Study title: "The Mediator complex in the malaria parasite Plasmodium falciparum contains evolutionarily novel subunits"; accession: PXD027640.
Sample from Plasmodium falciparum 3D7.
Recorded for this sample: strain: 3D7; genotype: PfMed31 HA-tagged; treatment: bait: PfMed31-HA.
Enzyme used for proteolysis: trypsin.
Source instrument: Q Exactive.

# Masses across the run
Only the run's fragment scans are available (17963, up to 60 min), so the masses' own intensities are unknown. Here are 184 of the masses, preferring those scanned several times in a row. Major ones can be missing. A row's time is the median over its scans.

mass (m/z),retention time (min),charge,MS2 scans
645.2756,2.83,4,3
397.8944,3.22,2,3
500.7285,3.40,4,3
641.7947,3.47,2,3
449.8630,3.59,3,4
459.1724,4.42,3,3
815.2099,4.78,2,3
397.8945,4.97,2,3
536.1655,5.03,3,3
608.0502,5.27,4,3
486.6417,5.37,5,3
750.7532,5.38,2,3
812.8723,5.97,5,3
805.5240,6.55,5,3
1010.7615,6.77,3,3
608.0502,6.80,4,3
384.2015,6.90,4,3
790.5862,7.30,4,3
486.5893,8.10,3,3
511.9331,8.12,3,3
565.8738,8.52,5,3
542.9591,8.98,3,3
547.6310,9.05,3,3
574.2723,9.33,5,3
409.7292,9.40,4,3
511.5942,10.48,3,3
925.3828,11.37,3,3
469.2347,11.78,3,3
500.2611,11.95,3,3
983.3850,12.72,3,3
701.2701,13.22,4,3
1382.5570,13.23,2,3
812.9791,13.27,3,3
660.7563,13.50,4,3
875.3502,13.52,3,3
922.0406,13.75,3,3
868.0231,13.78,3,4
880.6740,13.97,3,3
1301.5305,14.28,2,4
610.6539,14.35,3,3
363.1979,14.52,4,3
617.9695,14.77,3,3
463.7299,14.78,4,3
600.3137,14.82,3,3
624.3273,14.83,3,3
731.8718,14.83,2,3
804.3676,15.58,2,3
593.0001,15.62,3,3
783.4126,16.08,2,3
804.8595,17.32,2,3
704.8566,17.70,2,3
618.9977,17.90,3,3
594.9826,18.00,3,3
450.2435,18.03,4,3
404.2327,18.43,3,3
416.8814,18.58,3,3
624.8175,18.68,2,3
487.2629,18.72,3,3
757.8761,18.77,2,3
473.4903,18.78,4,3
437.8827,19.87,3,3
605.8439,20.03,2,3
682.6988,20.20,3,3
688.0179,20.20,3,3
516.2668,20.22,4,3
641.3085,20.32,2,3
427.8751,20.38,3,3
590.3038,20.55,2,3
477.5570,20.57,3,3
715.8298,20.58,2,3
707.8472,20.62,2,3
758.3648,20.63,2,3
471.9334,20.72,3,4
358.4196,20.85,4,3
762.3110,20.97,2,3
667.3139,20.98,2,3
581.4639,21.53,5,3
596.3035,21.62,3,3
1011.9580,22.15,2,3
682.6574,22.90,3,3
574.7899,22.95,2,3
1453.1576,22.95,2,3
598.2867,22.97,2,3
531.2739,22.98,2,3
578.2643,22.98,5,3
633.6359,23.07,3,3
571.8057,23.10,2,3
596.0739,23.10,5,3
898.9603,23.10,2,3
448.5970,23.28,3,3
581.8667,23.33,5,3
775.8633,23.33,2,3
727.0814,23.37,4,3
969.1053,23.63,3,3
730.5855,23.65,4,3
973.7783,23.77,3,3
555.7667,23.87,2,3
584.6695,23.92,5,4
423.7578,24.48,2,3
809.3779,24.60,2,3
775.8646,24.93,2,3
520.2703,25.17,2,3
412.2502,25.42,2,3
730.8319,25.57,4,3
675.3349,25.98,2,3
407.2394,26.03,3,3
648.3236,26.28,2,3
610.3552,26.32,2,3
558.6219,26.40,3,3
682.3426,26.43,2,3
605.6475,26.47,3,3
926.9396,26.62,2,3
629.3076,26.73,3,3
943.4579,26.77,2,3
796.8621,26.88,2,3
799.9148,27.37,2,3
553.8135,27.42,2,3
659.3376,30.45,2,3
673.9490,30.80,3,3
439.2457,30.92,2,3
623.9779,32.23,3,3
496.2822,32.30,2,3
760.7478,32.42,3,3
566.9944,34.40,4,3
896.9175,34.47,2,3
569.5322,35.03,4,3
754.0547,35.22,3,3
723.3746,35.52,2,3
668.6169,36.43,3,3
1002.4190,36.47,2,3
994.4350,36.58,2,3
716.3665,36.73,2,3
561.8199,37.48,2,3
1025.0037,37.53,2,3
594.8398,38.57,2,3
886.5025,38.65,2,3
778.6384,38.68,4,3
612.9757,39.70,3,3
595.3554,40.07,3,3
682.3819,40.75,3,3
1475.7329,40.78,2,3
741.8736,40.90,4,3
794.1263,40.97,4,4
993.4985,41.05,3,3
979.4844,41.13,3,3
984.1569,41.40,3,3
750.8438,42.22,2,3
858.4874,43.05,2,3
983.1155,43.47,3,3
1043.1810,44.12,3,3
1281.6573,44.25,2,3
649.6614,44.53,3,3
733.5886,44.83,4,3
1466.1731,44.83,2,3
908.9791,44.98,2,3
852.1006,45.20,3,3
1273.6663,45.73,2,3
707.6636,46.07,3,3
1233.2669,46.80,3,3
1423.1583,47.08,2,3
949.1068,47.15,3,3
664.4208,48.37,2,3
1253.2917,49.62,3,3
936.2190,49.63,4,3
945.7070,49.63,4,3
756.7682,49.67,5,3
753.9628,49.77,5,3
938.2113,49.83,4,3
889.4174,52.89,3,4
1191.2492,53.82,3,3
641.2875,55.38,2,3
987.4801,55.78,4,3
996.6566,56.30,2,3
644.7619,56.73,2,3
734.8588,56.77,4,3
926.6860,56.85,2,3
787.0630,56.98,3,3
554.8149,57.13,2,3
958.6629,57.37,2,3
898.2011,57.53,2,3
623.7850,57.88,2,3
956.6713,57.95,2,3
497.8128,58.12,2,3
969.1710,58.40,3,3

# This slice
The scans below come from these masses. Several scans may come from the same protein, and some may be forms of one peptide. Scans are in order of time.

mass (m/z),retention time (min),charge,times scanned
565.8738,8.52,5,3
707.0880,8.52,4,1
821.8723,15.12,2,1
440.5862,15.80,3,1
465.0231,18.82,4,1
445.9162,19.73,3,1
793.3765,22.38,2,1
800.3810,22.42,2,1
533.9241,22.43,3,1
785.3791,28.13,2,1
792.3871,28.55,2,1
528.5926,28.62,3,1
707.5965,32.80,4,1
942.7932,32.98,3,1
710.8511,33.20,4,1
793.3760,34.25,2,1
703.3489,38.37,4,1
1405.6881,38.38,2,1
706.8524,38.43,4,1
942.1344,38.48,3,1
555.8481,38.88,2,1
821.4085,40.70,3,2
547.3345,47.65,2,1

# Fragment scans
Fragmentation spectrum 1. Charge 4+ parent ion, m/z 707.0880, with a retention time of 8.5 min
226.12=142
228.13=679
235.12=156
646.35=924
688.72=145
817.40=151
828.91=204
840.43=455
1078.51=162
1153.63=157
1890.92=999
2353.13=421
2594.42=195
Potential peptides:
  GVAMNPVEHPHGGGNHQH[Oxidation]IGHPSTVSR, 0.15
  GVAMNPVEHPHGGGNH[Oxidation]QHIGHPSTVSR, 0.15
Peaks accounted for, assuming the first: 228.13 b3, 235.12 int. HP, 646.35 y6, 828.91 y16^2, 840.43 y8, 1890.92 y18, 2353.13 y22

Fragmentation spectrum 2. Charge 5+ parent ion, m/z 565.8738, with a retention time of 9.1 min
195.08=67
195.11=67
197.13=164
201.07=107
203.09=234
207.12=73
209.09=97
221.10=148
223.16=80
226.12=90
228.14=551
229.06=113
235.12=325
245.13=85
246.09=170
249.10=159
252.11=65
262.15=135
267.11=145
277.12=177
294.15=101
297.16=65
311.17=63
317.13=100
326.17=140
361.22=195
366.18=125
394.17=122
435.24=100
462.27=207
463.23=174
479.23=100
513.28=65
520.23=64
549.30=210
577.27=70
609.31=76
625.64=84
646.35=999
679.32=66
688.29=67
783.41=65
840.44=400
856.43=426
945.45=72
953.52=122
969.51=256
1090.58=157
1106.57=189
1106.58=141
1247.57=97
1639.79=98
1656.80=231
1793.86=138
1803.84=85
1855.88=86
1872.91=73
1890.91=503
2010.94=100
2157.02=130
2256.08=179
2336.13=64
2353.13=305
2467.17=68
Potential peptides:
  GVAM[Oxidation]NPVEHPHGGGNHQHIGHPSTVSR, 0.55
  GVAMNPVEHPHGGGNH[Oxidation]QHIGHPSTVSR, 0.15
  GVAMNPVEHPHGGGNHQH[Oxidation]IGHPSTVSR, 0.15
Peaks accounted for, assuming the first: 228.14 b3, 245.13 y2-17, 252.11 int. HGG, 262.15 y2, 311.17 b4-64, 326.17 int. PVE, 361.22 y3, 366.18 int. VEH, 462.27 y4, 463.23 int. PVEH, 520.23 int. PHGGGN, 549.30 y5, 625.64 y18^3, 646.35 y6, 783.41 y7, 840.44 y8, 953.52 y9, 1090.58 y10

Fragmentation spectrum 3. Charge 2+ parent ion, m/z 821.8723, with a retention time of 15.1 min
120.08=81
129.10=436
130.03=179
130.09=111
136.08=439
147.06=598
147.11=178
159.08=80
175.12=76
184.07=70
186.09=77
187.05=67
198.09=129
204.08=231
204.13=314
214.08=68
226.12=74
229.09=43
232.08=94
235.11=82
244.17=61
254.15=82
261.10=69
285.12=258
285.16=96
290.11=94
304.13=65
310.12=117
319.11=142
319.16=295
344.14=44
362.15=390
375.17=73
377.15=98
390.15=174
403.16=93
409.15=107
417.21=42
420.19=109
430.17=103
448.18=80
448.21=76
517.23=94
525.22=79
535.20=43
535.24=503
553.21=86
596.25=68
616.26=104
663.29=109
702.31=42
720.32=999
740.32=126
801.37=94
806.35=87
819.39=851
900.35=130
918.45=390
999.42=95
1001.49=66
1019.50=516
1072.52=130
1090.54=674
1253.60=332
Potential peptides:
  ASGC[Propionamide]YATVVGQSEDGK, 0.75
Peaks accounted for: 129.10 y1-18, 130.09 y1-17, 136.08 imm(Y), 147.11 y1, 159.08 b2, 186.09 int. GQ, 198.09 b3-18, 204.08 int. GC[Propionamide]-28, 204.13 y2, 232.08 int. GC[Propionamide], 235.11 int. YA, 285.16 int. VGQ, 319.11 int. SGC[Propionamide], 319.16 y3, 362.15 a4, 390.15 b4, 409.15 int. C[Propionamide]YA, 448.21 y4, 517.23 y5-18, 525.22 a5, 535.20 b5-18, 535.24 y5, 553.21 b5, 663.29 y6, 702.31 y7-18, 720.32 y7, 801.37 y8-18, 806.35 b8-18, 819.39 y8, 918.45 y9, 1001.49 y10-18, 1019.50 y10, 1072.52 y11-18, 1090.54 y11, 1253.60 y12

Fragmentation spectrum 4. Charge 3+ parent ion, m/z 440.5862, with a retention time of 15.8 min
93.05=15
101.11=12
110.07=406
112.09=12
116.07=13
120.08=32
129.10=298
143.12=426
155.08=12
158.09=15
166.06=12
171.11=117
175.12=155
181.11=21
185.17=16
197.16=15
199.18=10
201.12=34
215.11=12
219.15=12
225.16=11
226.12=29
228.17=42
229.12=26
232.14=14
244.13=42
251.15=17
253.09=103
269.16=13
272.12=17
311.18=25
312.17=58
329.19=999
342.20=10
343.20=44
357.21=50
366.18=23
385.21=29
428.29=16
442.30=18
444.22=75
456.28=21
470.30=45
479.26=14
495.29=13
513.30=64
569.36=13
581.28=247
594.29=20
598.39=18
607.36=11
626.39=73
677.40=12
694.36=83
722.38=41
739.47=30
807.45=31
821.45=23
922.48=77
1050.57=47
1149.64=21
Potential peptides:
  GLVKDIIHDPGR, 0.95
Peaks accounted for: 101.11 imm(K), 110.07 imm(H), 112.09 imm(R-17), 143.12 a2, 155.08 int. PG, 158.09 y1-17, 171.11 b2, 175.12 y1, 201.12 int. DI-28, 215.11 y2-17, 228.17 int. VK, 229.12 int. DI, 232.14 y2, 244.13 int. KD, 251.15 int. IH, 253.09 int. HD, 311.18 y3-18, 312.17 y3-17, 329.19 y3, 342.20 int. DII, 343.20 int. VKD, 357.21 int. KDI, 366.18 int. IHD, 444.22 y4, 456.28 int. LVKD, 470.30 int. KDII, 479.26 int. DIIH, 495.29 b5-18, 513.30 b5, 581.28 y5, 598.39 a6, 626.39 b6, 694.36 y6, 739.47 b7, 807.45 y7, 922.48 y8, 1050.57 y9, 1149.64 y10

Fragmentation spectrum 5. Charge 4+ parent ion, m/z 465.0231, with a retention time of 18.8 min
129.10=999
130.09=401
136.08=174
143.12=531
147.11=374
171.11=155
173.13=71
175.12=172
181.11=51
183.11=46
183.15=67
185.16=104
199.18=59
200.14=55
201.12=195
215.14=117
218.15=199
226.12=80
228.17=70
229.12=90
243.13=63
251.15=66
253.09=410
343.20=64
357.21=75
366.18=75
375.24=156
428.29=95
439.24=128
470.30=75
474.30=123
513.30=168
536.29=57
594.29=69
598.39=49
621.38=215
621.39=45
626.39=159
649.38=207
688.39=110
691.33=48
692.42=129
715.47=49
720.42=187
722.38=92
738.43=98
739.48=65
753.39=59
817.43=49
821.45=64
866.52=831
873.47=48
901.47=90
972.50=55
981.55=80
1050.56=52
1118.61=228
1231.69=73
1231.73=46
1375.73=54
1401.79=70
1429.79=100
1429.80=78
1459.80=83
Relative to scan 4, this peptide measures about 537.33 Da heavier. Shared peaks include that scan's b2, b5 and b6. Shifted by that mass: scan 4's y3 to 866.52 (y9 here), y4 to 981.55 (y10 here), y5 to 1118.61 (y11 here), y6 to 1231.69 (y12 here), y8 to 1459.80 (y14 here).
Potential peptides:
  GLVKDIIHDPGRGAPLAK, 0.95
Peaks accounted for: 129.10 y1-18, 130.09 y1-17, 143.12 a2, 147.11 y1, 171.11 b2, 200.14 y2-18, 201.12 y2-17, 218.15 y2, 226.12 int. GAP, 228.17 int. VK, 229.12 int. DI, 251.15 int. IH, 253.09 int. HD, 343.20 int. VKD, 357.21 int. KDI, 366.18 int. IHD, 428.29 y4, 439.24 int. PGRGA, 470.30 int. KDII, 513.30 b5, 536.29 b10-17^2, 598.39 a6, 626.39 b6, 866.52 y9, 981.55 y10, 1118.61 y11, 1231.69 y12, 1401.79 a14, 1429.79 b14, 1459.80 y14

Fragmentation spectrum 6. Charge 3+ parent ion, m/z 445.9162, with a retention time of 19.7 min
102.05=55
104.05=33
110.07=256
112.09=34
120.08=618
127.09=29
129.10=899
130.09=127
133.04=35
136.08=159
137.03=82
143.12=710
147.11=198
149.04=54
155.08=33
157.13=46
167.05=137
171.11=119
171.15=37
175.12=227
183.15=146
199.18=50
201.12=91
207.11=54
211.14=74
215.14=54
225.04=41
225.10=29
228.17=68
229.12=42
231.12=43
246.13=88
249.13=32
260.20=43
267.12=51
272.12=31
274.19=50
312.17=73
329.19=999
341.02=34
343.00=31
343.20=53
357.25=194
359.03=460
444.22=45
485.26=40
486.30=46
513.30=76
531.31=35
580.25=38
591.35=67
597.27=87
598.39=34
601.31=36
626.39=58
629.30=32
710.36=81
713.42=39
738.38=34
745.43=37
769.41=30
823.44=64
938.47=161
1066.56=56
Compared with scan 4, the neutral mass is about 15.99 Da heavier. Recurring here: scan 4's b2, b5, b6, y1, y3 and y4. Shifted by that mass: that scan's y5 to 597.27, y6 to 710.36, y7 to 823.44, y8 to 938.47, y9 to 1066.56.
Potential peptides:
  GLVKDIIH[Oxidation]DPGR, 0.90
Peaks accounted for: 110.07 imm(H), 112.09 imm(R-17), 143.12 a2, 171.11 b2, 175.12 y1, 312.17 y3-17, 329.19 y3, 343.20 int. VKD, 444.22 y4, 513.30 b5, 580.25 y5-17, 597.27 y5, 598.39 a6, 626.39 b6, 710.36 y6, 823.44 y7, 938.47 y8, 1066.56 y9

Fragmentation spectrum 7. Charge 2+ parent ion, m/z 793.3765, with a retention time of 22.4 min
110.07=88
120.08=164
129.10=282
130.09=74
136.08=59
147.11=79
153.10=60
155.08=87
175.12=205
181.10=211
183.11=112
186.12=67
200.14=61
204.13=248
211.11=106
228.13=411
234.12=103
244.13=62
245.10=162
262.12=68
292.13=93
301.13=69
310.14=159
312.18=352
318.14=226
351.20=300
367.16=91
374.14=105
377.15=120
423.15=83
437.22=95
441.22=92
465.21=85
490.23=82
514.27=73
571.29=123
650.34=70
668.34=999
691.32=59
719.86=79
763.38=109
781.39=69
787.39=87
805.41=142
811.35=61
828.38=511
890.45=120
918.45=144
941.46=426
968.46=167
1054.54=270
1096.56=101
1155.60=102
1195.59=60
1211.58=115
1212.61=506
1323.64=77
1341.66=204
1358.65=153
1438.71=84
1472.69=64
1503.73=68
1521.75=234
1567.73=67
Potential peptides:
  M[Oxidation]PEGTLIC[Carbamidomethyl]NLEHR, 0.99
Peaks accounted for: 110.07 imm(H), 175.12 y1, 181.10 b2-64, 245.10 b2, 310.14 b3-64, 312.18 y2, 367.16 b4-64, 374.14 b3, 441.22 y3, 650.34 y5-18, 668.34 y5, 719.86 y12^2, 811.35 y6-17, 828.38 y6, 941.46 y7, 1054.54 y8, 1155.60 y9, 1195.59 y10-17, 1212.61 y10, 1323.64 y11-18, 1341.66 y11, 1438.71 y12
Probable second peptide in the scan: INFDKYHPGYFGK, 2+, precursor 793.39. Ions: 147.11 y1, 204.13 y2, 228.13 b2, 351.20 y3, 490.23 b4, 514.27 y4, 571.29 y5, 781.39 b6, 918.45 b7, 968.46 y8, 1096.56 y9, 1211.58 y10, 1358.65 y11, 1472.69 y12

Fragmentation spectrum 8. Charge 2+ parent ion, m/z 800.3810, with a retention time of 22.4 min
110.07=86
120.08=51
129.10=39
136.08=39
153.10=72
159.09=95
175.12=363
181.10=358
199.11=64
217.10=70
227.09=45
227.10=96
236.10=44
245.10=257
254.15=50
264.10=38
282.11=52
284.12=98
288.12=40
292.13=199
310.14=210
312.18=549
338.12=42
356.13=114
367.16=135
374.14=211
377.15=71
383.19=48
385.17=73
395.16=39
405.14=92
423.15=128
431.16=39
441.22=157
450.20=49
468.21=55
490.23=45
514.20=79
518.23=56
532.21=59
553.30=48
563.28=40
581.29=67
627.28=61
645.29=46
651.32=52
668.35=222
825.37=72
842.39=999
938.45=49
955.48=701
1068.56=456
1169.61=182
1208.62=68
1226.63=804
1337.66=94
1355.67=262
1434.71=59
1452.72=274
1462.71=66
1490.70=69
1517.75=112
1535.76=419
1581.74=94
Relative to scan 7, the neutral mass is about 14.01 Da heavier. Shared peaks include that scan's b2, b3, y1, y2, y3 and y5. Shifted by that mass: scan 7's y6 to 842.39, y7 to 955.48, y8 to 1068.56, y9 to 1169.61, y10 to 1226.63.
Potential peptides:
  M[Oxidation]PEGTLIC[Propionamide]NLEHR, 0.90
Peaks accounted for: 110.07 imm(H), 175.12 y1, 181.10 b2-64, 199.11 int. PE-28, 217.10 a2, 227.09 b2-18, 227.10 int. PE, 245.10 b2, 284.12 int. PEG, 288.12 int. EGT, 310.14 b3-64, 312.18 y2, 356.13 b3-18, 367.16 b4-64, 374.14 b3, 385.17 int. PEGT, 431.16 b4, 441.22 y3, 468.21 b5-64, 514.20 b5-18, 532.21 b5, 581.29 b6-64, 627.28 b6-18, 645.29 b6, 651.32 y5-17, 668.35 y5, 825.37 y6-17, 842.39 y6, 938.45 y7-17, 955.48 y7, 1068.56 y8, 1169.61 y9, 1208.62 y10-18, 1226.63 y10, 1337.66 y11-18, 1355.67 y11, 1434.71 y12-18, 1452.72 y12

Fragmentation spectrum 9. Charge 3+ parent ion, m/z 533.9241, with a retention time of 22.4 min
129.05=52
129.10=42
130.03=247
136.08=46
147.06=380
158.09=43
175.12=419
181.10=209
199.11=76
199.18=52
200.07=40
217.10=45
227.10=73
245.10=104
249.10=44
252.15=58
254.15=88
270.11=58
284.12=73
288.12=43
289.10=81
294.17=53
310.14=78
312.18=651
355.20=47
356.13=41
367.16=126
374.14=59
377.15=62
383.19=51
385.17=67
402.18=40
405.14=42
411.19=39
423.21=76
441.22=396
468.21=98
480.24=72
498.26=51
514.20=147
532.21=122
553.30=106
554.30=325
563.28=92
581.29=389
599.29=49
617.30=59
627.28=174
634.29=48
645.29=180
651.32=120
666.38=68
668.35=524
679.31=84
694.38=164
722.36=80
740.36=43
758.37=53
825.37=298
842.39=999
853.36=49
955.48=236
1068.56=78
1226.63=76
Same neutral mass as scan 8, at another charge and at about the same time. Recurring here: scan 8's y1, y2, y3, y5, y6, y7, y8 and y10.
Potential peptides:
  M[Oxidation]PEGTLIC[Propionamide]NLEHR, 0.90
Peaks accounted for: 158.09 y1-17, 175.12 y1, 181.10 b2-64, 199.11 int. PE-28, 217.10 a2, 227.10 int. PE, 245.10 b2, 270.11 int. EGT-18, 284.12 int. PEG, 288.12 int. EGT, 289.10 int. C[Propionamide]N, 294.17 y2-18, 310.14 b3-64, 312.18 y2, 356.13 b3-18, 367.16 b4-64, 374.14 b3, 385.17 int. PEGT, 402.18 int. IC[Propionamide]N, 423.21 y3-18, 441.22 y3, 468.21 b5-64, 498.26 int. PEGTL, 514.20 b5-18, 532.21 b5, 554.30 y4, 581.29 b6-64, 617.30 a6, 627.28 b6-18, 645.29 b6, 651.32 y5-17, 668.35 y5, 694.38 b7-64, 740.36 b7-18, 758.37 b7, 825.37 y6-17, 842.39 y6, 955.48 y7, 1068.56 y8, 1226.63 y10

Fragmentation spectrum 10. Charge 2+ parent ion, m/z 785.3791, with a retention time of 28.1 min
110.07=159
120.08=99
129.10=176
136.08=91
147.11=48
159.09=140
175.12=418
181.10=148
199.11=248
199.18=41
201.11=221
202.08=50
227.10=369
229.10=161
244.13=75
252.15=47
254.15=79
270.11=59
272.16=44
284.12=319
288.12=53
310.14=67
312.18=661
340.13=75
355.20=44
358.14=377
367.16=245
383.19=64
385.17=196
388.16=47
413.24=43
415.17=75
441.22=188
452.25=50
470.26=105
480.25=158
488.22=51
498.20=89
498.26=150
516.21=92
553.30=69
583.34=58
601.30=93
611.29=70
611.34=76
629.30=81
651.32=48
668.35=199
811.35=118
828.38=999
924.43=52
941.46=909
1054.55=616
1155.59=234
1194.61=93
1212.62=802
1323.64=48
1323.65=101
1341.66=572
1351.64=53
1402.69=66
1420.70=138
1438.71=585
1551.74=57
Compared with scan 7, the neutral mass is about 15.99 Da lighter. Shared peaks include scan 7's y5, y6, y7, y8, y9, y10, y11 and y12. Shifted by that mass: scan 7's b2 to 229.10, b3 to 358.14.
Potential peptides:
  MPEGTLIC[Carbamidomethyl]NLEHR, 0.99
Peaks accounted for: 110.07 imm(H), 175.12 y1, 199.11 int. PE-28, 201.11 a2, 227.10 int. PE, 229.10 b2, 254.15 int. GTL-18, 270.11 int. EGT-18, 272.16 int. GTL, 284.12 int. PEG, 288.12 int. EGT, 312.18 y2, 340.13 b3-18, 358.14 b3, 385.17 int. PEGT, 388.16 int. IC[Carbamidomethyl]N, 415.17 b4, 441.22 y3, 488.22 a5, 498.20 b5-18, 498.26 int. PEGTL, 516.21 b5, 601.30 a6, 611.29 b6-18, 611.34 int. PEGTLI, 629.30 b6, 651.32 y5-17, 668.35 y5, 811.35 y6-17, 828.38 y6, 924.43 y7-17, 941.46 y7, 1054.55 y8, 1155.59 y9, 1194.61 y10-18, 1212.62 y10, 1323.65 y11-18, 1341.66 y11, 1420.70 y12-18, 1438.71 y12

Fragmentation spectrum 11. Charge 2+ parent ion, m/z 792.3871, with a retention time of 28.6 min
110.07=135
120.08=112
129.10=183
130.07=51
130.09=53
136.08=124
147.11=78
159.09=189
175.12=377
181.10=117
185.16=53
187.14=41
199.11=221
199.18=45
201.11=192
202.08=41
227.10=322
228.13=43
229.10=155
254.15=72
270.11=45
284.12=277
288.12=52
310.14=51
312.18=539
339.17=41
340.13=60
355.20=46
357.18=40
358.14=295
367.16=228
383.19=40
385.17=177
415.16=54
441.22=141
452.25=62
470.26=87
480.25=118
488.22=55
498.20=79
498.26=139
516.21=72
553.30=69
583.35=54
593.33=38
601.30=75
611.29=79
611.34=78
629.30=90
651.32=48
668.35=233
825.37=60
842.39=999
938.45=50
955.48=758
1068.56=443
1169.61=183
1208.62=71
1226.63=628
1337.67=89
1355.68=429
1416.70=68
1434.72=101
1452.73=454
Relative to scan 10, the neutral mass is about 14.02 Da heavier. Shared peaks include scan 10's b3, b4, b5, b6, y1, y2, y3 and y5. Shifted by that mass: that scan's y6 to 842.39, y7 to 955.48, y8 to 1068.56, y9 to 1169.61, y10 to 1226.63.
Potential peptides:
  MPEGTLIC[Propionamide]NLEHR, 0.90
Peaks accounted for: 110.07 imm(H), 175.12 y1, 199.11 int. PE-28, 201.11 a2, 227.10 int. PE, 228.13 int. NL, 229.10 b2, 270.11 int. EGT-18, 284.12 int. PEG, 288.12 int. EGT, 312.18 y2, 339.17 int. NLE-18, 340.13 b3-18, 357.18 int. NLE, 358.14 b3, 385.17 int. PEGT, 415.16 b4, 441.22 y3, 488.22 a5, 498.20 b5-18, 498.26 int. PEGTL, 516.21 b5, 601.30 a6, 611.29 b6-18, 611.34 int. PEGTLI, 629.30 b6, 651.32 y5-17, 668.35 y5, 825.37 y6-17, 842.39 y6, 938.45 y7-17, 955.48 y7, 1068.56 y8, 1169.61 y9, 1208.62 y10-18, 1226.63 y10, 1337.67 y11-18, 1355.68 y11, 1434.72 y12-18, 1452.73 y12

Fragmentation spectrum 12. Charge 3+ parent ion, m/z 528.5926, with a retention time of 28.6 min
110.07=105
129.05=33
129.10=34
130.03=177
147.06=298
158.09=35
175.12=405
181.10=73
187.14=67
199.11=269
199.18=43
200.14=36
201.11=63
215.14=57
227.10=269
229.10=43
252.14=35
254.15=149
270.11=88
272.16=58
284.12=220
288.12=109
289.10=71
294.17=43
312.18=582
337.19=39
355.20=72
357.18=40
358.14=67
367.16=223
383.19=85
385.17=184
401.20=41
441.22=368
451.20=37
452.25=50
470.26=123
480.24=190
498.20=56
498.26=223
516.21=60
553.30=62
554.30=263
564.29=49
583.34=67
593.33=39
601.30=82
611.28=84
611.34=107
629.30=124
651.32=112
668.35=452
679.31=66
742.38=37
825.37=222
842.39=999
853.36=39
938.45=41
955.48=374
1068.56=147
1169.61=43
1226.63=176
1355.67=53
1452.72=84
Same neutral mass as scan 11, at another charge and at about the same time. Recurring here: scan 11's y5, y6, y7, y8, y9, y10, y11 and y12.
Potential peptides:
  MPEGTLIC[Propionamide]NLEHR, 0.90
Peaks accounted for: 110.07 imm(H), 158.09 y1-17, 175.12 y1, 187.14 int. TL-28, 199.11 int. PE-28, 201.11 a2, 215.14 int. TL, 227.10 int. PE, 229.10 b2, 254.15 int. GTL-18, 270.11 int. EGT-18, 272.16 int. GTL, 284.12 int. PEG, 288.12 int. EGT, 289.10 int. C[Propionamide]N, 294.17 y2-18, 312.18 y2, 357.18 int. NLE, 358.14 b3, 385.17 int. PEGT, 401.20 int. EGTL, 441.22 y3, 498.20 b5-18, 498.26 int. PEGTL, 516.21 b5, 554.30 y4, 601.30 a6, 611.28 b6-18, 611.34 int. PEGTLI, 629.30 b6, 651.32 y5-17, 668.35 y5, 742.38 b7, 825.37 y6-17, 842.39 y6, 938.45 y7-17, 955.48 y7, 1068.56 y8, 1169.61 y9, 1226.63 y10, 1355.67 y11, 1452.72 y12

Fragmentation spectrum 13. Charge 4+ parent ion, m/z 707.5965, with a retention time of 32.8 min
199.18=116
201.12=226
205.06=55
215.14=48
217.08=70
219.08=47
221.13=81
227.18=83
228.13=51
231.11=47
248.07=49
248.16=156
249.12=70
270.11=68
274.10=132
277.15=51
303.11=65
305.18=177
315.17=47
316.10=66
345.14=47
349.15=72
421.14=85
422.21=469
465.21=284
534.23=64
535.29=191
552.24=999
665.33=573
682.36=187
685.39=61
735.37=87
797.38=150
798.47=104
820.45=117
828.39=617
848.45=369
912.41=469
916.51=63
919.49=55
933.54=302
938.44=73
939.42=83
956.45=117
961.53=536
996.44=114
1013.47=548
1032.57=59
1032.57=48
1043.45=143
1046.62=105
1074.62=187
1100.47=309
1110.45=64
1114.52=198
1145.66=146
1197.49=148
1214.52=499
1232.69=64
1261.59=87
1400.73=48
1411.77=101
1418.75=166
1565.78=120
Potential peptides:
  YGKKEELIIASEGM[Oxidation]FTGQYISC[Carbamidomethyl]GTK via the M+1 peak, 0.99
Peaks accounted for: 199.18 int. LI-28, 201.12 int. IS, 205.06 int. GM[Oxidation], 217.08 int. SE, 221.13 int. FT-28, 227.18 int. LI, 231.11 int. FT-18, 248.07 int. SC[Carbamidomethyl], 248.16 y2, 249.12 int. FT, 274.10 int. SEG, 277.15 int. YI, 305.18 y3, 345.14 int. ASEG, 349.15 int. GQY, 421.14 int. SEGM[Oxidation], 465.21 y4, 534.23 y5-18, 552.24 y5, 665.33 y6, 735.37 b6, 820.45 a7, 828.39 y7, 848.45 b7, 933.54 a8, 938.44 y8-18, 939.42 y8-17, 956.45 y8, 961.53 b8, 996.44 y9-17, 1013.47 y9, 1046.62 a9, 1074.62 b9, 1114.52 y10, 1145.66 b10, 1232.69 b11, 1261.59 y11, 1400.73 b13-18, 1418.75 b13, 1565.78 b14

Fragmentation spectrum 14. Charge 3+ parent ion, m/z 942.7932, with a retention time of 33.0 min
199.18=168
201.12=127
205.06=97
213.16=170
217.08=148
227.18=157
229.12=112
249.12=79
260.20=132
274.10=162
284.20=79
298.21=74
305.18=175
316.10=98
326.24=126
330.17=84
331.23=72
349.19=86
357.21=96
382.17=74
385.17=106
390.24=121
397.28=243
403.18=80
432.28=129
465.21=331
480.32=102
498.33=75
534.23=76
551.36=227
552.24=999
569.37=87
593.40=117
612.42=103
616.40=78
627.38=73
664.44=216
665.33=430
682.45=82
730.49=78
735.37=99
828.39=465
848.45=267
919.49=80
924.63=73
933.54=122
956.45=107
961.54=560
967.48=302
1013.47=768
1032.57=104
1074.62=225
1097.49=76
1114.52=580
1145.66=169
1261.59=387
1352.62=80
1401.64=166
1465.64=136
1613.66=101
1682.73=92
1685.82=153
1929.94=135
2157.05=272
Potential peptides:
  YGKKEELIIASEGM[Oxidation]FTGQYISC[Carbamidomethyl]GTK, 0.99
Peaks accounted for: 199.18 int. LI-28, 201.12 int. IS, 205.06 int. GM[Oxidation], 217.08 int. SE, 227.18 int. LI, 249.12 int. FT, 274.10 int. SEG, 298.21 int. IIA, 305.18 y3, 349.19 b3, 465.21 y4, 534.23 y5-18, 552.24 y5, 665.33 y6, 735.37 b6, 828.39 y7, 848.45 b7, 933.54 a8, 956.45 y8, 961.54 b8, 1013.47 y9, 1074.62 b9, 1097.49 y10-17, 1114.52 y10, 1145.66 b10, 1261.59 y11, 1401.64 y13-64, 1465.64 y13, 2157.05 y20-64

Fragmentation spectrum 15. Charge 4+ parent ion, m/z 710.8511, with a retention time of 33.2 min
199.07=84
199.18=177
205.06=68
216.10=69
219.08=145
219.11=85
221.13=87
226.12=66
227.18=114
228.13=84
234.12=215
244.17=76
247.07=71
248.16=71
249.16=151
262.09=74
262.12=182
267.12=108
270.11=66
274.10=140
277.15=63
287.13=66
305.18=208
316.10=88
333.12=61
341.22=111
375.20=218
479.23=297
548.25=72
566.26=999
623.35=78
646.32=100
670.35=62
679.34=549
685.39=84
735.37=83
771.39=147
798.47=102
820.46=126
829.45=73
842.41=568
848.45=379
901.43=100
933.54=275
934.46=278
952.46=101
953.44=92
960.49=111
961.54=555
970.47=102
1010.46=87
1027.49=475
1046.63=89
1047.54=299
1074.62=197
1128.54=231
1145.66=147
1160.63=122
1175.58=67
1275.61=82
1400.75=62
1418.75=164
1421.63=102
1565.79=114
Compared with scan 14, this peptide measures about 14.02 Da heavier. Recurring here: scan 14's b6, b7, b8, b9, b10 and y3. Moved by the same mass: scan 14's y4 to 479.23, y5 to 566.26, y6 to 679.34, y7 to 842.41, y8 to 970.47.
Potential peptides:
  YGKKEELIIASEGM[Oxidation]FTGQYISC[Propionamide]GTK, 0.90
Peaks accounted for: 199.18 int. LI-28, 205.06 int. GM[Oxidation], 227.18 int. LI, 248.16 y2, 249.16 int. YI-28, 262.09 int. SC[Propionamide], 274.10 int. SEG, 277.15 int. YI, 287.13 int. TGQ, 305.18 y3, 333.12 int. C[Propionamide]GT, 479.23 y4, 548.25 y5-18, 566.26 y5, 679.34 y6, 735.37 b6, 820.46 a7, 842.41 y7, 848.45 b7, 933.54 a8, 952.46 y8-18, 953.44 y8-17, 961.54 b8, 970.47 y8, 1010.46 y9-17, 1027.49 y9, 1046.63 a9, 1074.62 b9, 1128.54 y10, 1145.66 b10, 1275.61 y11, 1400.75 b13-18, 1418.75 b13, 1565.79 b14

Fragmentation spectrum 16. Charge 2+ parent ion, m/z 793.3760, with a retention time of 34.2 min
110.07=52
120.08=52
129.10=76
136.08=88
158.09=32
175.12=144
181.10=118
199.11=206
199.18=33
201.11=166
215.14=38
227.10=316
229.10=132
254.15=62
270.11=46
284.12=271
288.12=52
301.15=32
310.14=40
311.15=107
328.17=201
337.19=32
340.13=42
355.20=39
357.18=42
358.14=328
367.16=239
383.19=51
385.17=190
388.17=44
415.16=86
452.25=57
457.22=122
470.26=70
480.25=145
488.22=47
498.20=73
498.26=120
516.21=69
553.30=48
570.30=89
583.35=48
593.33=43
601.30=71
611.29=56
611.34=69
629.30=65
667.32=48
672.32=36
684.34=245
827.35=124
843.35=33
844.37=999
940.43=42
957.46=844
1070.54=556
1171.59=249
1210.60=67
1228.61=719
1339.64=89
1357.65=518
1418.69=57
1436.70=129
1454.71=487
Against scan 10, the neutral mass is about 15.99 Da heavier. Recurring here: that scan's b2, b3, b4, b5, b6 and y1. Moved by the same mass: scan 10's y2 to 328.17, y3 to 457.22, y5 to 684.34, y6 to 844.37, y7 to 957.46.
Potential peptides:
  MPEGTLIC[Carbamidomethyl]NLEH[Oxidation]R, 0.90
Peaks accounted for: 110.07 imm(H), 158.09 y1-17, 175.12 y1, 199.11 int. PE-28, 201.11 a2, 215.14 int. TL, 227.10 int. PE, 229.10 b2, 270.11 int. EGT-18, 284.12 int. PEG, 288.12 int. EGT, 311.15 y2-17, 328.17 y2, 340.13 b3-18, 357.18 int. NLE, 358.14 b3, 385.17 int. PEGT, 388.17 int. IC[Carbamidomethyl]N, 415.16 b4, 457.22 y3, 488.22 a5, 498.20 b5-18, 498.26 int. PEGTL, 516.21 b5, 570.30 y4, 601.30 a6, 611.29 b6-18, 611.34 int. PEGTLI, 629.30 b6, 667.32 y5-17, 684.34 y5, 827.35 y6-17, 844.37 y6, 940.43 y7-17, 957.46 y7, 1070.54 y8, 1171.59 y9, 1210.60 y10-18, 1228.61 y10, 1339.64 y11-18, 1357.65 y11, 1436.70 y12-18, 1454.71 y12

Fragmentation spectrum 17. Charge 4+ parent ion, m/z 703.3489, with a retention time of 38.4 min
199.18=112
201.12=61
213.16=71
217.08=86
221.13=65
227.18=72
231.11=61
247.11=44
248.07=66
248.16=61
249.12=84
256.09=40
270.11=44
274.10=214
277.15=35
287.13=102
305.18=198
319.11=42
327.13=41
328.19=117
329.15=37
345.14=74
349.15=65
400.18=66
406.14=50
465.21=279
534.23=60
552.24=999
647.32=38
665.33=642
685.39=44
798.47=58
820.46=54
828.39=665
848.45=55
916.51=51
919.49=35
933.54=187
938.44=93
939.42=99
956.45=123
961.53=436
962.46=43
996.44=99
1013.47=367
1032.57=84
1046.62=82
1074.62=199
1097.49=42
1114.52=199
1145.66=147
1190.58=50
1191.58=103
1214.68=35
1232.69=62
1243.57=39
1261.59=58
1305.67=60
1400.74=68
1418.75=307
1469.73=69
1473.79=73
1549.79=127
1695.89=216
Compared with scan 14, the neutral mass is about 15.99 Da lighter. Shared peaks include that scan's y4, y5, y6, y7, y8, y9, y10 and y11.
Potential peptides:
  YGKKEELIIASEGMFTGQYISC[Carbamidomethyl]GTK, 0.99
Peaks accounted for: 199.18 int. LI-28, 201.12 int. IS, 217.08 int. SE, 221.13 int. FT-28, 227.18 int. LI, 231.11 int. FT-18, 248.07 int. SC[Carbamidomethyl], 248.16 y2, 249.12 int. FT, 256.09 int. SEG-18, 274.10 int. SEG, 277.15 int. YI, 287.13 int. TGQ, 305.18 y3, 319.11 int. C[Carbamidomethyl]GT, 345.14 int. ASEG, 349.15 int. GQY, 406.14 int. SC[Carbamidomethyl]GT, 465.21 y4, 534.23 y5-18, 552.24 y5, 647.32 y6-18, 665.33 y6, 820.46 a7, 828.39 y7, 848.45 b7, 933.54 a8, 938.44 y8-18, 939.42 y8-17, 956.45 y8, 961.53 b8, 996.44 y9-17, 1013.47 y9, 1046.62 a9, 1074.62 b9, 1097.49 y10-17, 1114.52 y10, 1145.66 b10, 1214.68 b11-18, 1232.69 b11, 1243.57 y11-18, 1261.59 y11, 1400.74 b13-18, 1418.75 b13, 1549.79 b14

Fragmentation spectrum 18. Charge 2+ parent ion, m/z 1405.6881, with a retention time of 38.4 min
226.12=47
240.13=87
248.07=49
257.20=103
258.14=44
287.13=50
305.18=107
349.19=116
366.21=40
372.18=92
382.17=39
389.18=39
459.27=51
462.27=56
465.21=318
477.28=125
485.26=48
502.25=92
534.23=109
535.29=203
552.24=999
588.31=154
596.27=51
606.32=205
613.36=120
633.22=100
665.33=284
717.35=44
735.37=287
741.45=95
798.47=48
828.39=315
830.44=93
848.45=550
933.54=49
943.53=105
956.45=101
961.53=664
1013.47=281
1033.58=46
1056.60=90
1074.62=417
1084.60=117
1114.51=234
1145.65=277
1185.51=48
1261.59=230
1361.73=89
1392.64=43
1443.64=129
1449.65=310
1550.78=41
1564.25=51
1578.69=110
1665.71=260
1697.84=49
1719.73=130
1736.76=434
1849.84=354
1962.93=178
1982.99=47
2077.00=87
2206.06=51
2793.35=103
Same neutral mass as scan 17, in a different charge state and at about the same time. Shared peaks include that scan's y4, y5, y6, y7, y8, y9, y10 and y11.
Potential peptides:
  YGKKEELIIASEGMFTGQYISC[Carbamidomethyl]GTK, 0.99
Peaks accounted for: 240.13 int. KE-18, 248.07 int. SC[Carbamidomethyl], 257.20 int. KK, 258.14 int. KE, 287.13 int. TGQ, 305.18 y3, 349.19 b3, 372.18 int. EEL, 459.27 b4-18, 465.21 y4, 477.28 b4, 485.26 int. EELI, 534.23 y5-18, 552.24 y5, 588.31 b5-18, 606.32 b5, 665.33 y6, 717.35 b6-18, 735.37 b6, 828.39 y7, 830.44 b7-18, 848.45 b7, 933.54 a8, 943.53 b8-18, 956.45 y8, 961.53 b8, 1013.47 y9, 1056.60 b9-18, 1074.62 b9, 1114.51 y10, 1145.65 b10, 1261.59 y11, 1361.73 b12, 1392.64 y12, 1449.65 y13, 1578.69 y14, 1665.71 y15, 1719.73 y16-17, 1736.76 y16, 1849.84 y17, 1962.93 y18, 1982.99 b18

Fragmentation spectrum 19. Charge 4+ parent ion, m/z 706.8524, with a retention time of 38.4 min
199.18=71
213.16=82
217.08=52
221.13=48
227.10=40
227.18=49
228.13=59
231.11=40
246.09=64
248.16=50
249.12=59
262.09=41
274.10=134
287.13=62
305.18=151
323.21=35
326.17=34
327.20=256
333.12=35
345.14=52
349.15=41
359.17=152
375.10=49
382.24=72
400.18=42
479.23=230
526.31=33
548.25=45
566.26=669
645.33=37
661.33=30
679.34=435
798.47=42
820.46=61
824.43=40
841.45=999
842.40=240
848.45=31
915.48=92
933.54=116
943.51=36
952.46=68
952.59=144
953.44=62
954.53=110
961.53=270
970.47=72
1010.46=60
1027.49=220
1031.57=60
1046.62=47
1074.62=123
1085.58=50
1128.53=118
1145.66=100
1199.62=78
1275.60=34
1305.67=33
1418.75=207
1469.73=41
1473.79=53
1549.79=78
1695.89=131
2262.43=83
Against scan 17, this peptide measures about 14.01 Da heavier. Recurring here: scan 17's b7, b8, b9, b10, b13, b14, y2 and y3. Shifted by that mass: scan 17's y4 to 479.23, y5 to 566.26, y6 to 679.34, y7 to 842.40, y8 to 970.47.
Potential peptides:
  YGKKEELIIASEGMFTGQYISC[Propionamide]GTK, 0.90
Peaks accounted for: 199.18 int. LI-28, 217.08 int. SE, 221.13 int. FT-28, 227.18 int. LI, 231.11 y4-18^2, 248.16 y2, 249.12 int. FT, 262.09 int. SC[Propionamide], 274.10 int. SEG, 287.13 int. TGQ, 305.18 y3, 333.12 int. C[Propionamide]GT, 345.14 int. ASEG, 349.15 int. GQY, 479.23 y4, 548.25 y5-18, 566.26 y5, 661.33 y6-18, 679.34 y6, 820.46 a7, 842.40 y7, 848.45 b7, 933.54 a8, 952.46 y8-18, 953.44 y8-17, 961.53 b8, 970.47 y8, 1010.46 y9-17, 1027.49 y9, 1046.62 a9, 1074.62 b9, 1128.53 y10, 1145.66 b10, 1275.60 y11, 1418.75 b13, 1549.79 b14

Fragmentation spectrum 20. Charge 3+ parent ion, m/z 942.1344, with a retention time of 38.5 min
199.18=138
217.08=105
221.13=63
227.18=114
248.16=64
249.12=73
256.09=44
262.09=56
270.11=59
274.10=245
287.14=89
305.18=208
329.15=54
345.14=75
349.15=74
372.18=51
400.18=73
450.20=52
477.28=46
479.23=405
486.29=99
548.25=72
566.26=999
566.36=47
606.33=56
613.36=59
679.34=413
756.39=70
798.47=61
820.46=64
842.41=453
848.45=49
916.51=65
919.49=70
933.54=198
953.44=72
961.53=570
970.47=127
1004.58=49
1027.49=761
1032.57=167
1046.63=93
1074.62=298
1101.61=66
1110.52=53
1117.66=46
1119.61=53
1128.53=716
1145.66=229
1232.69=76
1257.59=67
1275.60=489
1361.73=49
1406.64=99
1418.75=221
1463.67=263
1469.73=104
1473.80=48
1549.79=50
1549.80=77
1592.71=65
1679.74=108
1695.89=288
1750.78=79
Same neutral mass as scan 19, at another charge and at about the same time. Recurring here: that scan's y4, y5, y6, y7, y8, y9, y10 and y11.
Potential peptides:
  YGKKEELIIASEGMFTGQYISC[Propionamide]GTK, 0.90
Peaks accounted for: 199.18 int. LI-28, 217.08 int. SE, 221.13 int. FT-28, 227.18 int. LI, 248.16 y2, 249.12 int. FT, 256.09 int. SEG-18, 262.09 int. SC[Propionamide], 274.10 int. SEG, 287.14 int. TGQ, 305.18 y3, 345.14 int. ASEG, 349.15 int. GQY, 372.18 int. EEL, 450.20 int. TGQY, 477.28 b4, 479.23 y4, 548.25 y5-18, 566.26 y5, 606.33 b5, 679.34 y6, 820.46 a7, 842.41 y7, 848.45 b7, 933.54 a8, 953.44 y8-17, 961.53 b8, 970.47 y8, 1027.49 y9, 1046.63 a9, 1074.62 b9, 1110.52 y10-18, 1117.66 a10, 1128.53 y10, 1145.66 b10, 1232.69 b11, 1257.59 y11-18, 1275.60 y11, 1361.73 b12, 1406.64 y12, 1418.75 b13, 1463.67 y13, 1549.80 b14, 1592.71 y14, 1679.74 y15, 1750.78 y16

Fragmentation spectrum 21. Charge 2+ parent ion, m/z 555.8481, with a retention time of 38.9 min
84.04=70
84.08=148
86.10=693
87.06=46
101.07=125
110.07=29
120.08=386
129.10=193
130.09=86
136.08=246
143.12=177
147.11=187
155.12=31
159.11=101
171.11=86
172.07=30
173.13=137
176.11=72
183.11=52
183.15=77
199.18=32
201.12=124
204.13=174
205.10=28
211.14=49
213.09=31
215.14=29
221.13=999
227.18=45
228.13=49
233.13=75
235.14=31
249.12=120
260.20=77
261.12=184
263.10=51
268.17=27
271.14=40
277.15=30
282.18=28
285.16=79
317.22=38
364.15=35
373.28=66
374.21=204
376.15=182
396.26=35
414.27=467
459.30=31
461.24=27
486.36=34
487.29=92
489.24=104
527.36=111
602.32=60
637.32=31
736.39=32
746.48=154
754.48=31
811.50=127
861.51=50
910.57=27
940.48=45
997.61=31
Potential peptides:
  LSVGNILPIGK, 0.99
Peaks accounted for: 84.08 imm(K-17), 86.10 imm(L/I), 87.06 imm(N), 129.10 y1-18, 130.09 y1-17, 147.11 y1, 173.13 a2, 183.11 b2-18, 201.12 b2, 204.13 y2, 268.17 int. PIG, 271.14 int. VGN, 282.18 b3-18, 285.16 int. GNI, 317.22 y3, 396.26 y4-18, 414.27 y4, 527.36 y5, 754.48 y7, 811.50 y8, 910.57 y9, 997.61 y10

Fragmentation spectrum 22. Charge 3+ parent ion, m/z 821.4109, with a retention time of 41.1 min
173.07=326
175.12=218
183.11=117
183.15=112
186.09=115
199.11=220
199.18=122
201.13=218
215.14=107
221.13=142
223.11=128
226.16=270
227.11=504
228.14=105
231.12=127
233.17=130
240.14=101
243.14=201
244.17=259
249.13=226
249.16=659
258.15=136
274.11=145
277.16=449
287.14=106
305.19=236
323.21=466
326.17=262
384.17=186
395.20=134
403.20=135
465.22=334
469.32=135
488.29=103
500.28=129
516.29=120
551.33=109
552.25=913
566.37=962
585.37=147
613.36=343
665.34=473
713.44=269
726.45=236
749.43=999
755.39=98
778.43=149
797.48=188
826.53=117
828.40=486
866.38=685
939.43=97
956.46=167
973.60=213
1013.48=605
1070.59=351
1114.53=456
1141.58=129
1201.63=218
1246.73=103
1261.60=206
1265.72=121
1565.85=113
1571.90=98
Compared with scan 18, this peptide measures about 348.15 Da lighter. Shared peaks include that scan's y4, y5, y6, y7, y8, y9, y10 and y11.
Potential peptides:
  KEELIIASEGMFTGQYISC[Carbamidomethyl]GTK, 0.90
Peaks accounted for: 240.14 b2-18, 258.15 b2, 274.11 int. SEG, 287.14 int. TGQ, 305.19 y3, 465.22 y4, 500.28 b4, 552.25 y5, 585.37 a5, 613.36 b5, 665.34 y6, 726.45 b6, 797.48 b7, 828.40 y7, 939.43 y8-17, 956.46 y8, 1013.48 y9, 1070.59 b10, 1114.53 y10, 1201.63 b11, 1261.60 y11

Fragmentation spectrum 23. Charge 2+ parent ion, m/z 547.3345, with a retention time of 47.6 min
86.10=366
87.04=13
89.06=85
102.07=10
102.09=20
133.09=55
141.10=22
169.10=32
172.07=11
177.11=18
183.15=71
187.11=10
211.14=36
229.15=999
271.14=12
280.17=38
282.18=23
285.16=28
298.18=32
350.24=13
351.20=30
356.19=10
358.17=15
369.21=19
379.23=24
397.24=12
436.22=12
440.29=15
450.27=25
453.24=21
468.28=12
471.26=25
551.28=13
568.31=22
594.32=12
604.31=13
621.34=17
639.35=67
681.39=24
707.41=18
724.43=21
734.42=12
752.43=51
Potential peptides:
  APLSVGNILPI, 0.99
Peaks accounted for: 86.10 imm(L/I), 141.10 a2, 169.10 b2, 172.07 int. GN, 187.11 int. SV, 211.14 y2-18, 229.15 y2, 271.14 int. VGN, 280.17 int. PLS-18, 282.18 b3, 285.16 int. GNI, 298.18 int. PLS, 351.20 b4-18, 358.17 int. SVGN, 369.21 b4, 397.24 int. PLSV, 440.29 a5, 450.27 b5-18, 468.28 b5, 568.31 int. PLSVGN, 621.34 b7-18, 639.35 b7, 724.43 a8, 734.42 b8-18, 752.43 b8

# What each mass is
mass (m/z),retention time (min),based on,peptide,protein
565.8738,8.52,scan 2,GVAM[Oxidation]NPVEHPHGGGNHQHIGHPSTVSR (site uncertain),60S ribosomal protein L2 (Q8I3T9)
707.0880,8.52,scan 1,GVAMNPVEHPHGGGNHQH[Oxidation]IGHPSTVSR (only a guess),"60S ribosomal protein L2 (Q8I3T9), if the peptide is right"
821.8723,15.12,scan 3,ASGC[Propionamide]YATVVGQSEDGK (uncertain),"60S ribosomal protein L2 (Q8I3T9), if the peptide is right"
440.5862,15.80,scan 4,GLVKDIIHDPGR,60S ribosomal protein L2 (Q8I3T9)
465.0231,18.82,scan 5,GLVKDIIHDPGRGAPLAK,60S ribosomal protein L2 (Q8I3T9)
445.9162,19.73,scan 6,GLVKDIIH[Oxidation]DPGR,60S ribosomal protein L2 (Q8I3T9)
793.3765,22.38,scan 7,M[Oxidation]PEGTLIC[Carbamidomethyl]NLEHR,60S ribosomal protein L2 (Q8I3T9)
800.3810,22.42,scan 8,M[Oxidation]PEGTLIC[Propionamide]NLEHR,60S ribosomal protein L2 (Q8I3T9)
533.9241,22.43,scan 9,M[Oxidation]PEGTLIC[Propionamide]NLEHR,60S ribosomal protein L2 (Q8I3T9)
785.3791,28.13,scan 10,MPEGTLIC[Carbamidomethyl]NLEHR,60S ribosomal protein L2 (Q8I3T9)
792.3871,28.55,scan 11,MPEGTLIC[Propionamide]NLEHR,60S ribosomal protein L2 (Q8I3T9)
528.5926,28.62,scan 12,MPEGTLIC[Propionamide]NLEHR,60S ribosomal protein L2 (Q8I3T9)
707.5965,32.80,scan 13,YGKKEELIIASEGM[Oxidation]FTGQYISC[Carbamidomethyl]GTK via the M+1 peak,60S ribosomal protein L2 (Q8I3T9)
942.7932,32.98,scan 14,YGKKEELIIASEGM[Oxidation]FTGQYISC[Carbamidomethyl]GTK,60S ribosomal protein L2 (Q8I3T9)
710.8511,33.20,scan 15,YGKKEELIIASEGM[Oxidation]FTGQYISC[Propionamide]GTK,60S ribosomal protein L2 (Q8I3T9)
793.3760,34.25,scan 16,MPEGTLIC[Carbamidomethyl]NLEH[Oxidation]R,60S ribosomal protein L2 (Q8I3T9)
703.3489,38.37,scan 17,YGKKEELIIASEGMFTGQYISC[Carbamidomethyl]GTK,60S ribosomal protein L2 (Q8I3T9)
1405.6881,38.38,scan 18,YGKKEELIIASEGMFTGQYISC[Carbamidomethyl]GTK,60S ribosomal protein L2 (Q8I3T9)
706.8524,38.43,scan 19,YGKKEELIIASEGMFTGQYISC[Propionamide]GTK,60S ribosomal protein L2 (Q8I3T9)
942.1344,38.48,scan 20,YGKKEELIIASEGMFTGQYISC[Propionamide]GTK,60S ribosomal protein L2 (Q8I3T9)
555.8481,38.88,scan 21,LSVGNILPIGK,60S ribosomal protein L2 (Q8I3T9)
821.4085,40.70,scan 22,KEELIIASEGMFTGQYISC[Carbamidomethyl]GTK,60S ribosomal protein L2 (Q8I3T9)
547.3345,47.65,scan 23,APLSVGNILPI,60S ribosomal protein L2 (Q8I3T9)

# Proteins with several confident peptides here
- Scans 2, 4, 5, 6, 7, 8, 9, 10, 11, 12, 13, 14, 15, 16, 17, 18, 19, 20, 21, 22 and 23: 8 peptides of 60S ribosomal protein L2 (PF3D7_0516900, Q8I3T9). These scans cover residues 43-60, 69-119 and 201-227 of its 260 residues. Scans 1 and 3 may belong here too.